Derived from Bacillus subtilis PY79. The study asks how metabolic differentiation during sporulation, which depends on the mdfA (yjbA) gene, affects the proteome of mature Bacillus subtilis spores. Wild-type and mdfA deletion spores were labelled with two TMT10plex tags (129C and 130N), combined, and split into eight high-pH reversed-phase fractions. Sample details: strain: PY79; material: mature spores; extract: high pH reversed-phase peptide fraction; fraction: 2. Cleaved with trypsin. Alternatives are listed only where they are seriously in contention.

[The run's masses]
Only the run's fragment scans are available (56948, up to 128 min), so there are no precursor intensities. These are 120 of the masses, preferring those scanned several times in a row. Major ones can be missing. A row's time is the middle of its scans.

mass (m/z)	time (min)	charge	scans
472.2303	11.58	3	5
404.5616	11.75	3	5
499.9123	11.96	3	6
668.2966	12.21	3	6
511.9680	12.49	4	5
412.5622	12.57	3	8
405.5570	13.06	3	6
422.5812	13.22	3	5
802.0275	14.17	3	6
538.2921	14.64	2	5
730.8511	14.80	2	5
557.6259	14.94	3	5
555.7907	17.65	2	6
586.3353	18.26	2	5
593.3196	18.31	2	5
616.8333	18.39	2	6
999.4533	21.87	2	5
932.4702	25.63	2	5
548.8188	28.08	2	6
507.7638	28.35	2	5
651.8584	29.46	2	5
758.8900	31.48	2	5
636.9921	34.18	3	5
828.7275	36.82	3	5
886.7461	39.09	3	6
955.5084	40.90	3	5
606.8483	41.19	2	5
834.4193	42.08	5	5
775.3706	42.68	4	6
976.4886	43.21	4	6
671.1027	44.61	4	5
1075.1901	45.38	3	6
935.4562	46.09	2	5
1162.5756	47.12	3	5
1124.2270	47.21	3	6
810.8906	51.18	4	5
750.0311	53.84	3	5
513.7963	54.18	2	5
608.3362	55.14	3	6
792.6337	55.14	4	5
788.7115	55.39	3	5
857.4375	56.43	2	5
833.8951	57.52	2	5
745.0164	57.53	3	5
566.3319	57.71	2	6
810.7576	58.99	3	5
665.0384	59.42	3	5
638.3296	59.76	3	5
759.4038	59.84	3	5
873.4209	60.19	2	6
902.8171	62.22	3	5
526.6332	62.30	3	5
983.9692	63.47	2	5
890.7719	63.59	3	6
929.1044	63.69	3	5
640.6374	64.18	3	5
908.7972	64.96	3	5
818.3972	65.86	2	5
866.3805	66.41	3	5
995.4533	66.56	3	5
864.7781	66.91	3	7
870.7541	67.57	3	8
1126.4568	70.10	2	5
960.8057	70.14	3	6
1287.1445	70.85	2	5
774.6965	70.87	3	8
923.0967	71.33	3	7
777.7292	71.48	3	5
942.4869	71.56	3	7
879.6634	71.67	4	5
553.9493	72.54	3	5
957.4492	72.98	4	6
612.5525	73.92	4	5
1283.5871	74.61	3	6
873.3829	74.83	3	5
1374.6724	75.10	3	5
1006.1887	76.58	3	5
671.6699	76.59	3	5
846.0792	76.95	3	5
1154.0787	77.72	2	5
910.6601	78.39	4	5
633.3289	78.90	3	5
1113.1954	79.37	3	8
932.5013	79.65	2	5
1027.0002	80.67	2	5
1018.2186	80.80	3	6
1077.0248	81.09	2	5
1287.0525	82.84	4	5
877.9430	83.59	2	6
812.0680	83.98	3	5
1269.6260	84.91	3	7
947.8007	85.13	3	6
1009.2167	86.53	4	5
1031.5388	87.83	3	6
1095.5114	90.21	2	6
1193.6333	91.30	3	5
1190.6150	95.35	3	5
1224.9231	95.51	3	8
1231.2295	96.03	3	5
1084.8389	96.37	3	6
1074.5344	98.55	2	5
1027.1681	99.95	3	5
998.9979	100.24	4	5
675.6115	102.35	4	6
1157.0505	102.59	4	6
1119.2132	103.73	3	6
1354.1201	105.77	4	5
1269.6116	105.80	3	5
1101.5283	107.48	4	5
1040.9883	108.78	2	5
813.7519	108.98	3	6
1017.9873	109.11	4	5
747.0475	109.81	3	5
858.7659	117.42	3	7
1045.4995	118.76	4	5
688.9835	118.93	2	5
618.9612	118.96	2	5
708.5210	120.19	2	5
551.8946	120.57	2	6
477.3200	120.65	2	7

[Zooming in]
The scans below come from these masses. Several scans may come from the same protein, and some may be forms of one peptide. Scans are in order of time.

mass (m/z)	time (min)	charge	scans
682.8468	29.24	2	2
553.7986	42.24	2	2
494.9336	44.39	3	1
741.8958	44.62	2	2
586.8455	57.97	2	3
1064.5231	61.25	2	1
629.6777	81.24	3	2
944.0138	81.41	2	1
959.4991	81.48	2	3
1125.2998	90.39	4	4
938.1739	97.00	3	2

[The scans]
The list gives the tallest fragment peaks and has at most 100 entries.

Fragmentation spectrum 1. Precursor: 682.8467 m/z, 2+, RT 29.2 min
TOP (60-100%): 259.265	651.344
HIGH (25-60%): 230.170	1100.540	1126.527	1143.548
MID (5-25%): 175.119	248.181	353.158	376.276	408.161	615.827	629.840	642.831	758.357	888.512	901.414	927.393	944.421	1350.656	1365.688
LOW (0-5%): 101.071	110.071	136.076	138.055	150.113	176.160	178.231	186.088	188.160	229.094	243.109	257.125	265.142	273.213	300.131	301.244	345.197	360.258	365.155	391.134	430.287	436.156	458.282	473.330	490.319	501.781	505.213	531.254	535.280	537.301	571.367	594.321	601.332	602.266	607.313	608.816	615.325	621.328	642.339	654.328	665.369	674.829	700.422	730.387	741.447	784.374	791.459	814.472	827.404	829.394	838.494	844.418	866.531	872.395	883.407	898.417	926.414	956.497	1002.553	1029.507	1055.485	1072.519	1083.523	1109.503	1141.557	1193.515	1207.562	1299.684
Fragment assignments: none
Best hit: no confident match

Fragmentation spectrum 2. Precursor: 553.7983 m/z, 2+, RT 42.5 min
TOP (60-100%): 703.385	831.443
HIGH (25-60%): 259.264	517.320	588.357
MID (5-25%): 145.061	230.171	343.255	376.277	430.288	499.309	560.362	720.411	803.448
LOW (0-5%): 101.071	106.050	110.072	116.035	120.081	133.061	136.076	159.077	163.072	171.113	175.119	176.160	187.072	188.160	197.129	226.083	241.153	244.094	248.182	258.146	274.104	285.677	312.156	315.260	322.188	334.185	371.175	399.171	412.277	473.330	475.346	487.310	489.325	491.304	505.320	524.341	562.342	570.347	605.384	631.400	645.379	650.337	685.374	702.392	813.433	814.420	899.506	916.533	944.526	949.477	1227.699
Fragment assignments:
106.050,y1
163.072,y2
343.255,b1
430.288,b2
517.320,b3
588.357,b4
703.385,b5
831.443,b6
944.526,b7
145.061,y2-H2O
258.146,y3-H2O
412.277,b2-H2O
499.309,b3-H2O
570.347,b4-H2O
685.374,b5-H2O
813.433,b6-H2O
814.420,b6-NH3
315.260,a1
489.325,a3
560.362,a4
803.448,a6
916.533,a7
159.077,int SA
171.113,int LG
187.072,int AD
244.094,int DQ
274.104,int SAD
101.071,Imm-Q
230.171,whole tag
Best hit: (tmt)-LSSADQLGS, confident

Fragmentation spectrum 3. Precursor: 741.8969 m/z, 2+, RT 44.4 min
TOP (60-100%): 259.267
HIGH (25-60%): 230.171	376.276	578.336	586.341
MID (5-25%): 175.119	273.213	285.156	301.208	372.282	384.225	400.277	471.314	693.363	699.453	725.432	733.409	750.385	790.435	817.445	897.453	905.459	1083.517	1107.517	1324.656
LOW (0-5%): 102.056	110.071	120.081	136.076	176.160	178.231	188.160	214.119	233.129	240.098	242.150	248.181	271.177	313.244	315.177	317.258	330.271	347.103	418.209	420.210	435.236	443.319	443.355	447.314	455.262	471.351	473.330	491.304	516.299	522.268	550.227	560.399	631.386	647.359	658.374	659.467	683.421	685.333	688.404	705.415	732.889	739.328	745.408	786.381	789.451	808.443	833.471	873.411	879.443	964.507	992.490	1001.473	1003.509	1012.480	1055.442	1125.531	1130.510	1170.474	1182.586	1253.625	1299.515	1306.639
Fragment assignments:
376.276,y1
491.304,y2
578.336,y3
693.363,y4
750.385,y5
897.453,y6
1012.480,y7
1083.517,y8
1182.586,y9
301.208,b1
400.277,b2
471.314,b3
586.341,b4
733.409,b5
790.435,b6
905.459,b7
992.490,b8
1107.517,b9
879.443,y6-H2O
273.213,a1
372.282,a2
443.319,a3
705.415,a5
732.889,precursor-H2O++
120.081,Imm-F
230.171,whole tag
Best hit: (tmt)-AVADFGN(deam)SDK(tmt), confident

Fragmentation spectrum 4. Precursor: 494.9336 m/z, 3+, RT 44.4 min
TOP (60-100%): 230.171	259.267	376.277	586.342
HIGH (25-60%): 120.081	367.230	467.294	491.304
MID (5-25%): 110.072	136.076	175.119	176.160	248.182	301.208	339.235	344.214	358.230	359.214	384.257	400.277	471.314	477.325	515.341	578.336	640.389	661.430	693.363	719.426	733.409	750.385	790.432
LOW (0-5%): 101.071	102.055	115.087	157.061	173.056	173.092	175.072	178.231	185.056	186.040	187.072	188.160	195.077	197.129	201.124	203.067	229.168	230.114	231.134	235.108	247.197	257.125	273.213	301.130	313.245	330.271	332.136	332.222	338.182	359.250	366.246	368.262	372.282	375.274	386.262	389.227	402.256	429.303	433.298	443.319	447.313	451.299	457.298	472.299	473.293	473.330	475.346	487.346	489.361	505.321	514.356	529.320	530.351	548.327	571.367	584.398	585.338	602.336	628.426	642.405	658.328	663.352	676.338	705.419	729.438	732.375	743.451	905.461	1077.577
Same neutral mass as scan 3, in a different charge state and at about the same time. The peaks in common include scan 3's b5, b6, b7, y1, y2, y3, y4 and y5.
Fragment assignments:
376.277,y1
491.304,y2
578.336,y3
693.363,y4
750.385,y5
301.208,b1
400.277,b2
471.314,b3
586.342,b4
733.409,b5
790.432,b6
905.461,b7
359.250,y1-NH3
473.293,y2-H2O
676.338,y4-NH3
338.182,y4-H2O++
732.375,y5-H2O
273.213,a1
372.282,a2
443.319,a3
705.419,a5
120.081,Imm-F
230.171,whole tag
Best hit: (tmt)-AVADFGN(deam)SDK(tmt), confident

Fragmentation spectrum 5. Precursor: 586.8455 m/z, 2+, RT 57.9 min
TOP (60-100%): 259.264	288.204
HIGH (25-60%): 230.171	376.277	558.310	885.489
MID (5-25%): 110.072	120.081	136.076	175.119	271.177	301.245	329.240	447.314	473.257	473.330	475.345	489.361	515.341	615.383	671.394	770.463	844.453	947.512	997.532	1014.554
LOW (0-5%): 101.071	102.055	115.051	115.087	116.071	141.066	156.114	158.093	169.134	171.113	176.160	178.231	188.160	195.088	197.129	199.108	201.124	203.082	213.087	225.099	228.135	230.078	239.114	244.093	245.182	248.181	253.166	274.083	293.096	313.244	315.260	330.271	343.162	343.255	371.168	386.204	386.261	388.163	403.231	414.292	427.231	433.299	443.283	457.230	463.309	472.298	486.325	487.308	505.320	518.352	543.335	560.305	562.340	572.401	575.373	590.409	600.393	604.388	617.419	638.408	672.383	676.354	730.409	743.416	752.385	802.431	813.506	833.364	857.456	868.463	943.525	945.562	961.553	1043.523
Fragment assignments:
175.119,y1
288.204,y2
403.231,y3
615.383,y5
730.409,y6
844.453,y7
329.240,b1
443.283,b2
558.310,b3
671.394,b4
770.463,b5
885.489,b6
158.093,y1-NH3
271.177,y2-NH3
386.204,y3-NH3
868.463,b6-NH3
301.245,a1
343.162,int NDI
230.171,whole tag
Best hit: (tmt)-VNDIVDLR, confident

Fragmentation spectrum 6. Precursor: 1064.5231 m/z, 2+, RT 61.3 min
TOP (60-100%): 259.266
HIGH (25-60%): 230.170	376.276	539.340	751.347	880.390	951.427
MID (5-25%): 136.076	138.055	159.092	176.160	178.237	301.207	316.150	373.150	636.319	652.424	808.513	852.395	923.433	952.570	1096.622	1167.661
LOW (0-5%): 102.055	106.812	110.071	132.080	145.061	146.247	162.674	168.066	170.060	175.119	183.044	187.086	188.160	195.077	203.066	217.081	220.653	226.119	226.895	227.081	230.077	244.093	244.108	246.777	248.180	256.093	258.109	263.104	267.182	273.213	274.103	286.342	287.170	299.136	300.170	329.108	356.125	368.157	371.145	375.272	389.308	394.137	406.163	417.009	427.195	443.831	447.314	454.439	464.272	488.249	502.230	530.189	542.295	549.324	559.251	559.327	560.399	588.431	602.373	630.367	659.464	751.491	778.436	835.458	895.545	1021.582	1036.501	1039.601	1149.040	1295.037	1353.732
Fragment assignments:
376.276,y1
539.340,y2
652.424,y3
751.491,y4
808.513,y5
895.545,y6
952.570,y7
1039.601,y8
1096.622,y9
1167.661,y10
1353.732,y12
203.066,b2
316.150,b3
502.230,b4
559.251,b5
1021.582,y8-H2O
256.093,int GES-H2O
258.109,int GEA
274.103,int GES
373.150,int WGE
102.055,Imm-E
136.076,Imm-Y
159.092,Imm-W
230.170,whole tag
Best hit: SDIWGESGEAGSGSGVIYK(tmt), confident

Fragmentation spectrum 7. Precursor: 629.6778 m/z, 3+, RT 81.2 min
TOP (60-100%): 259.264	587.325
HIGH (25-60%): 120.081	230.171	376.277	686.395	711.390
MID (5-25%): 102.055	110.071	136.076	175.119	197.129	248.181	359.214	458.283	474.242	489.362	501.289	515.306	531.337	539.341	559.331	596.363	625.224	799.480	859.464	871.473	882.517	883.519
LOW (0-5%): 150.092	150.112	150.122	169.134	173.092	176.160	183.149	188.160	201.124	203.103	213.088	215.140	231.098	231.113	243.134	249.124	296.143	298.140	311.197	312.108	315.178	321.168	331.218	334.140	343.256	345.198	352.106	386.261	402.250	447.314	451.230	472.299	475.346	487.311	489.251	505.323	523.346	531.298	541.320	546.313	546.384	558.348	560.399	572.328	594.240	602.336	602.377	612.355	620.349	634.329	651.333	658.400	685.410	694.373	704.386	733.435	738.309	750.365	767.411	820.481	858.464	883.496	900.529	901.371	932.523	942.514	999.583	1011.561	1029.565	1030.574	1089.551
Fragment assignments:
376.277,y1
539.341,y2
596.363,y3
711.390,y4
858.464,y5
359.214,b1
472.299,b2
587.325,b3
686.395,b4
799.480,b5
900.529,b6
1029.565,b7
882.517,b6-H2O
1011.561,b7-H2O
331.218,a1
559.331,a3
658.400,a4
197.129,int IT-H2O
203.103,int TE-CO
213.088,int TE-H2O
215.140,int IT
231.098,int TE
102.055,Imm-E
120.081,Imm-F
136.076,Imm-Y
230.171,whole tag
Best hit: (tmt)-ELDVITEFDGYK(tmt), confident

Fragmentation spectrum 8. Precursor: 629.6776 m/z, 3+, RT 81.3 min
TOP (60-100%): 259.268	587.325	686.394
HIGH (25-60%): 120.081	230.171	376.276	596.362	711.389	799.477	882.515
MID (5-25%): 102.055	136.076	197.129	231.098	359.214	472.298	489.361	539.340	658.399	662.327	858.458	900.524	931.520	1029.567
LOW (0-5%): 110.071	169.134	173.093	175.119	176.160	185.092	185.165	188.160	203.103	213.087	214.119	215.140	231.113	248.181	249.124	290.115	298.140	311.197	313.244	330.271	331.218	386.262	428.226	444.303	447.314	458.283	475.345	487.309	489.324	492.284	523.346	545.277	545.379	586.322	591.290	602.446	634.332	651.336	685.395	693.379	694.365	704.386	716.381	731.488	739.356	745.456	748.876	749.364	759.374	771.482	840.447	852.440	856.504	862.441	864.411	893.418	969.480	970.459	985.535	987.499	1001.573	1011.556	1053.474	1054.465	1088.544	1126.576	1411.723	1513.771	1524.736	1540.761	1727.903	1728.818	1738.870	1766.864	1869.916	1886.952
Same precursor as scan 7 and at about the same time. Recurring here: scan 7's b5, b6, b7, y1, y2, y3, y4 and y5.
Fragment assignments:
376.276,y1
539.340,y2
596.362,y3
711.389,y4
858.458,y5
987.499,y6
1088.544,y7
359.214,b1
472.298,b2
587.325,b3
686.394,b4
799.477,b5
900.524,b6
1029.567,b7
693.379,y4-H2O
694.365,y4-NH3
840.447,y5-H2O
882.515,b6-H2O
1011.556,b7-H2O
331.218,a1
444.303,a2
658.399,a4
771.482,a5
1001.573,a7
197.129,int IT-H2O
203.103,int TE-CO
213.087,int TE-H2O
215.140,int IT
231.098,int TE
102.055,Imm-E
120.081,Imm-F
136.076,Imm-Y
230.171,whole tag
Best hit: (tmt)-ELDVITEFDGYK(tmt), confident

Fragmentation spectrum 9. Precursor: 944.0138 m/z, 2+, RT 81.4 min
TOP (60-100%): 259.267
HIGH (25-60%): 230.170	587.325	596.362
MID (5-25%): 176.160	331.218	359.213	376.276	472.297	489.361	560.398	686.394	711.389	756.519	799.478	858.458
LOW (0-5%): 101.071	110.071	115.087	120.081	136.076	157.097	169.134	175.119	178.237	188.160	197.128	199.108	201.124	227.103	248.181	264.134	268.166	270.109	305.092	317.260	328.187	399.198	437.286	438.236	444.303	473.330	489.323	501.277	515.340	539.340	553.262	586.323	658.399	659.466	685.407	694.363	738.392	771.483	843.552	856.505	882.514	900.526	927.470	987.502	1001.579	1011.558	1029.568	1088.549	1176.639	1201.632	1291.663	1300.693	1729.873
The same neutral mass as scan 7, at another charge and at about the same time. The peaks in common include that scan's b5, b6, b7, y1, y2, y3, y4 and y5.
Fragment assignments:
376.276,y1
539.340,y2
596.362,y3
711.389,y4
858.458,y5
987.502,y6
1088.549,y7
1201.632,y8
1300.693,y9
359.213,b1
472.297,b2
587.325,b3
686.394,b4
799.478,b5
900.526,b6
1029.568,b7
1176.639,b8
1291.663,b9
694.363,y4-NH3
882.514,b6-H2O
1011.558,b7-H2O
331.218,a1
444.303,a2
658.399,a4
771.483,a5
1001.579,a7
328.187,int LDV
120.081,Imm-F
136.076,Imm-Y
230.170,whole tag
Best hit: (tmt)-ELDVITEFDGYK(tmt), confident

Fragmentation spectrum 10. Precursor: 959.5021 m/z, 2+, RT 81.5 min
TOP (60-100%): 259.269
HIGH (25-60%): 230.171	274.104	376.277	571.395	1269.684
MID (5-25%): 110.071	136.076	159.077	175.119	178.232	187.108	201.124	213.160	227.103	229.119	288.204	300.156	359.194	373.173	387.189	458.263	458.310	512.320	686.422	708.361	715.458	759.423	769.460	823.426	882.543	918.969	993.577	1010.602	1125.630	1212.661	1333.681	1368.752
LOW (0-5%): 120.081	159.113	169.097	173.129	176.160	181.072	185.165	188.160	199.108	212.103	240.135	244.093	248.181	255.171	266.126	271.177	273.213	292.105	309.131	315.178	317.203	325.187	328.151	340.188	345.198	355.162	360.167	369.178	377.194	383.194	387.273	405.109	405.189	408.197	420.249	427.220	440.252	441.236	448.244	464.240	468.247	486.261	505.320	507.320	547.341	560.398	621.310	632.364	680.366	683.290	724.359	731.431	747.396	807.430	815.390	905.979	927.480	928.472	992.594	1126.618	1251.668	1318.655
Fragment assignments:
175.119,y1
288.204,y2
387.273,y3
458.310,y4
571.395,y5
686.422,y6
1333.681,y12
187.108,b2
373.173,b4
486.261,b5
271.177,y2-NH3
769.460,y7-CH4SO
882.543,y8-CH4SO
1010.602,y9-CH4SO
1125.630,y10-CH4SO
1212.661,y11-CH4SO
1269.684,y12-CH4SO
1368.752,y13-CH4SO
708.361,y13-NH3++
169.097,b2-H2O
240.135,b3-H2O
355.162,b4-H2O
468.247,b5-H2O
159.113,a2
458.263,a5
Best hit: VSADLVGSDQLM(ox)DLAVLR, confident

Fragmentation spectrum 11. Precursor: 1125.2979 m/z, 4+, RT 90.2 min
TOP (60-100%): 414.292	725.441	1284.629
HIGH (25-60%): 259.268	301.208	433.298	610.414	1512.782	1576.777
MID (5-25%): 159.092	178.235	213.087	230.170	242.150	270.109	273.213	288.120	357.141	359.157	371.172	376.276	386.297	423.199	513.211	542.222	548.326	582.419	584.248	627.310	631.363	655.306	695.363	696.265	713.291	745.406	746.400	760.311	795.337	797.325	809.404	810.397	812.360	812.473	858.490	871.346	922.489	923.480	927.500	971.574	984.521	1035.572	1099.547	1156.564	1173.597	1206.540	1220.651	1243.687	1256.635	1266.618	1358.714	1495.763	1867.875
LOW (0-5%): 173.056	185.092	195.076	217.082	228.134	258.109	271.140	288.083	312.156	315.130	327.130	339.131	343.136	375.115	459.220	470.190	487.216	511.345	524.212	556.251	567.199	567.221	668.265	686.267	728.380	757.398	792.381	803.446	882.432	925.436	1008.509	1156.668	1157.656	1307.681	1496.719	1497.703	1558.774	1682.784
Fragment assignments:
376.276,y1
433.298,y2
548.326,y3
695.363,y4
809.404,y5
922.489,y6
1035.572,y7
1220.651,y10
1307.681,y11
1576.777,y14
301.208,b1
414.292,b2
511.345,b3
610.414,b4
725.441,b5
812.473,b6
927.500,b7
984.521,b8
1099.547,b9
1156.564,b10
1284.629,b11
1496.719,b13
1682.784,b14
1867.875,b16
631.363,y4-CH4SO
745.406,y5-CH4SO
792.381,y5-NH3
858.490,y6-CH4SO
971.574,y7-CH4SO
1243.687,y11-CH4SO
1358.714,y12-CH4SO
1512.782,y14-CH4SO
1558.774,y14-H2O
1266.618,b11-H2O
273.213,a1
386.297,a2
582.419,a4
1256.635,a11
173.056,int N(deam)G
185.092,int PD-CO
213.087,int PD
217.082,int TD
228.134,int IN
242.150,int LQ
258.109,int DAA
270.109,int PGN(deam)
288.083,int N(deam)GD
288.120,int TDA
312.156,int PVD
315.130,int NAE
357.141,int PGN(deam)S
359.157,int TDAA
375.115,int DSN(deam)G
513.211,int PDWN
584.248,int PDWNA
713.291,int PDWNAE
159.092,Imm-W
230.170,whole tag
Best hit: (tmt)-AIPVDSN(deam)GDGQPDWNAEVLQTDAAINPGN(deam)SGGALLNM(ox)DGK(tmt), likely; or (tmt)-AIPVDSN(deam)GDGQPDWNAEVLQTDAAIN(deam)PGNSGGALLNM(ox)DGK(tmt), unlikely
These differ only in where the modification sits.

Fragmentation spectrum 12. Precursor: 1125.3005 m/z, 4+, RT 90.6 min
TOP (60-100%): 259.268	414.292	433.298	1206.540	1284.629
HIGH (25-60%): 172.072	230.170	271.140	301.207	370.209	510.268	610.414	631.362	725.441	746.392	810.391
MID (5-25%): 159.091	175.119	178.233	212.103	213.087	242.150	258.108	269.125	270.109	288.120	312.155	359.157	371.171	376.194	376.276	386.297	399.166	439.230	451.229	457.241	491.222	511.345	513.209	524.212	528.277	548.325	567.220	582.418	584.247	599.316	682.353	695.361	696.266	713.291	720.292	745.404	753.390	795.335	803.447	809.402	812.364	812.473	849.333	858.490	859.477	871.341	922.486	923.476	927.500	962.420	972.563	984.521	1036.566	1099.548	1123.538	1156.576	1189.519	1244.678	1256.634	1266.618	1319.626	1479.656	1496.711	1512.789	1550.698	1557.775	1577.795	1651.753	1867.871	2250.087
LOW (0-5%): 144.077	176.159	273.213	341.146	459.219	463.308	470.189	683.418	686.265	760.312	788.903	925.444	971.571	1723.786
Fragment assignments:
376.276,y1
433.298,y2
548.325,y3
695.361,y4
810.391,y5
923.476,y6
1036.566,y7
788.903,y14++
301.207,b1
414.292,b2
511.345,b3
610.414,b4
725.441,b5
812.473,b6
927.500,b7
984.521,b8
1099.548,b9
1156.576,b10
1284.629,b11
1496.711,b13
1867.871,b16
631.362,y4-CH4SO
746.392,y5-CH4SO
859.477,y6-CH4SO
972.563,y7-CH4SO
510.268,y7-NH3++
1244.678,y11-CH4SO
1512.789,y14-CH4SO
1266.618,b11-H2O
273.213,a1
386.297,a2
582.418,a4
1256.634,a11
144.077,int GN-CO
172.072,int GN
212.103,int NP
213.087,int PD
242.150,int LQ
258.108,int DAA
269.125,int NPG
270.109,int TDA-H2O
288.120,int TDA
312.155,int PVD
341.146,int QPD
359.157,int TDAA
370.209,int AAIN
399.166,int PDW
513.209,int PDWN
584.247,int PDWNA
713.291,int PDWNAE
159.091,Imm-W
230.170,whole tag
Best hit: (tmt)-AIPVDSN(deam)GDGQPDWNAEVLQTDAAINPGNSGGALLN(deam)M(ox)DGK(tmt), probable

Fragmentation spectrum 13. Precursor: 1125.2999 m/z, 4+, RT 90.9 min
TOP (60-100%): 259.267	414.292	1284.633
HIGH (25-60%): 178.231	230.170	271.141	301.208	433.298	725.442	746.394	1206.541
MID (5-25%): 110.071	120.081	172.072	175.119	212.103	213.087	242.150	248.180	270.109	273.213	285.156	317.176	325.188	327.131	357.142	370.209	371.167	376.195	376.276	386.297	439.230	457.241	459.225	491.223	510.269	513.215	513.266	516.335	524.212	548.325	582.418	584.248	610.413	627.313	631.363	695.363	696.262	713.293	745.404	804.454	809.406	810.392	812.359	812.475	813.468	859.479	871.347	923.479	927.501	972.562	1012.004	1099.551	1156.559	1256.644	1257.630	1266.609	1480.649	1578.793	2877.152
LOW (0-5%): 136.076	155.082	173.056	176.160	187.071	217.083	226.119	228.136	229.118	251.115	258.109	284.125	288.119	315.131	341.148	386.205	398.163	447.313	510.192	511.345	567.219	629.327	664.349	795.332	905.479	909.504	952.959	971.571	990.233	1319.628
The same precursor as scan 12 and at about the same time. Shared peaks include scan 12's b9, b11, y1, y2, y3, y4, y5 and y6.
Fragment assignments:
376.276,y1
433.298,y2
548.325,y3
695.363,y4
810.392,y5
923.479,y6
301.208,b1
414.292,b2
511.345,b3
610.413,b4
725.442,b5
812.475,b6
927.501,b7
1099.551,b9
1284.633,b11
631.363,y4-CH4SO
746.394,y5-CH4SO
859.479,y6-CH4SO
972.562,y7-CH4SO
510.269,y7-NH3++
1266.609,b11-H2O
273.213,a1
386.297,a2
582.418,a4
242.150,int GAL
258.109,int DAA
270.109,int TDA-H2O
288.119,int TDA
315.131,int NAE
325.188,int INP
341.148,int QPD
370.209,int AAIN
513.215,int PDWN
584.248,int PDWNA
713.293,int PDWNAE
230.170,whole tag
Best hit: (tmt)-AIPVDSN(deam)GDGQPDWNAEVLQTDAAINPGNSGGALLN(deam)M(ox)DGK(tmt), probable

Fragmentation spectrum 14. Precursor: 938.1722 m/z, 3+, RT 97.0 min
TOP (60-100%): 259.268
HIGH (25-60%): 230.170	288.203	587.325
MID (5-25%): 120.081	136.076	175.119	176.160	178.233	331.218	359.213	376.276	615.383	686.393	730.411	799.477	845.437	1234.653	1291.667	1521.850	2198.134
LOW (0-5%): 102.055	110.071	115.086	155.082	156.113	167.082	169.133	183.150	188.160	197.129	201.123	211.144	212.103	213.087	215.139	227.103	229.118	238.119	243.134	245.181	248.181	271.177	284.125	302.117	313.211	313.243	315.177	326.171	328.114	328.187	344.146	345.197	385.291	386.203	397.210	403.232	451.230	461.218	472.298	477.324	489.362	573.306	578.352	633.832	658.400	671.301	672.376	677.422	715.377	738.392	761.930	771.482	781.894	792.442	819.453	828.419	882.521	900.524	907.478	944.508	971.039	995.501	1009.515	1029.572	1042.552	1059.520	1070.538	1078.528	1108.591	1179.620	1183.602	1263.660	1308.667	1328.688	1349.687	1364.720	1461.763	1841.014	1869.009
Against scan 9, this peptide measures about 925.48 Da heavier. The peaks in common include that scan's b1, b2, b3, b4, b5, b6, b7 and b9. Shifted by that mass: scan 9's y3 to 1521.850 (y11 here).
Fragment assignments:
175.119,y1
288.203,y2
403.232,y3
615.383,y5
730.411,y6
845.437,y7
944.508,y8
1521.850,y11
359.213,b1
472.298,b2
587.325,b3
686.393,b4
799.477,b5
900.524,b6
1029.572,b7
1291.667,b9
1869.009,b12
2198.134,b15
271.177,y2-NH3
386.203,y3-NH3
828.419,y7-NH3
882.521,b6-H2O
331.218,a1
658.400,a4
771.482,a5
1841.014,a12
197.129,int IT-H2O
201.123,int LD-CO
215.139,int IT
229.118,int LD
328.187,int LDV
344.146,int N(deam)DI
578.352,int GYK(tmt)
677.422,int GYK(tmt)V
102.055,Imm-E
120.081,Imm-F
136.076,Imm-Y
230.170,whole tag
Best hit: (tmt)-ELDVITEFDGYK(tmt)VN(deam)DIVDLR, confident

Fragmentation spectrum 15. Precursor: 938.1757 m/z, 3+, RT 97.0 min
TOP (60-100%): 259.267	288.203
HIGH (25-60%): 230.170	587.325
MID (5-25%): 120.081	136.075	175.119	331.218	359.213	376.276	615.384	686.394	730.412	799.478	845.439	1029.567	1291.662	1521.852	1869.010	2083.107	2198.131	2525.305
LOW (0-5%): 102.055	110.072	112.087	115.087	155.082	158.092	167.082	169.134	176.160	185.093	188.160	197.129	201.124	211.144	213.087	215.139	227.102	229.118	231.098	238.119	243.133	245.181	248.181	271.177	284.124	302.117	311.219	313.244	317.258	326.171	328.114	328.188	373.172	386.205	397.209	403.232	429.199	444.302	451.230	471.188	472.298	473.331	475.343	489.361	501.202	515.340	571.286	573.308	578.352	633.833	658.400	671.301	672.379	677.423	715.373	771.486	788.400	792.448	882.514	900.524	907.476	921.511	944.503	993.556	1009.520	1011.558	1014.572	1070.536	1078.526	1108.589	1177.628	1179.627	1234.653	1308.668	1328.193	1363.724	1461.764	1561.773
The same precursor as scan 14 and at about the same time. The peaks in common include that scan's y1, y2, y3, y5, y6, y7, y8 and y11.
Fragment assignments:
175.119,y1
288.203,y2
403.232,y3
615.384,y5
730.412,y6
845.439,y7
944.503,y8
1521.852,y11
359.213,b1
472.298,b2
587.325,b3
686.394,b4
799.478,b5
900.524,b6
1029.567,b7
1291.662,b9
1869.010,b12
2083.107,b14
2198.131,b15
2525.305,b18
158.092,y1-NH3
271.177,y2-NH3
386.205,y3-NH3
882.514,b6-H2O
1011.558,b7-H2O
331.218,a1
444.302,a2
658.400,a4
771.486,a5
197.129,int IT-H2O
201.124,int LD-CO
213.087,int TE-H2O
215.139,int IT
229.118,int LD
231.098,int TE
328.188,int LDV
578.352,int GYK(tmt)
677.423,int GYK(tmt)V
102.055,Imm-E
112.087,Imm-R-NH3
120.081,Imm-F
136.075,Imm-Y
230.170,whole tag
Best hit: (tmt)-ELDVITEFDGYK(tmt)VN(deam)DIVDLR, confident

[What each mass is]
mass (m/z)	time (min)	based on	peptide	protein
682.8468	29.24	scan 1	unassigned	-
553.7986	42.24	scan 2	(tmt)-LSSADQLGS	yyxA
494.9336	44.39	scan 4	(tmt)-AVADFGN(deam)SDK(tmt)	yyxA
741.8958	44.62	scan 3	(tmt)-AVADFGN(deam)SDK(tmt)	yyxA
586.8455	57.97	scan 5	(tmt)-VNDIVDLR	yyxA
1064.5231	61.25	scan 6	SDIWGESGEAGSGSGVIYK(tmt)	yyxA
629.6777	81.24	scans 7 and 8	(tmt)-ELDVITEFDGYK(tmt)	yyxA
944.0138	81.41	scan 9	(tmt)-ELDVITEFDGYK(tmt)	yyxA
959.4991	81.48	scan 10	VSADLVGSDQLM(ox)DLAVLR	yyxA
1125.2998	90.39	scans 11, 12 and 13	(tmt)-AIPVDSN(deam)GDGQPDWNAEVLQTDAAINPGNSGGALLN(deam)M(ox)DGK(tmt)	yyxA
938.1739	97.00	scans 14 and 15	(tmt)-ELDVITEFDGYK(tmt)VN(deam)DIVDLR	yyxA

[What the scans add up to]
- Scans 2, 3, 4, 5, 6, 7, 8, 9, 10, 11, 12, 13, 14 and 15: 8 peptides of Uncharacterized serine protease YyxA (yyxA, P39668). These scans cover residues 98-116, 147-164, 172-181, 214-253, 344-363 and 392-400 of its 400 residues.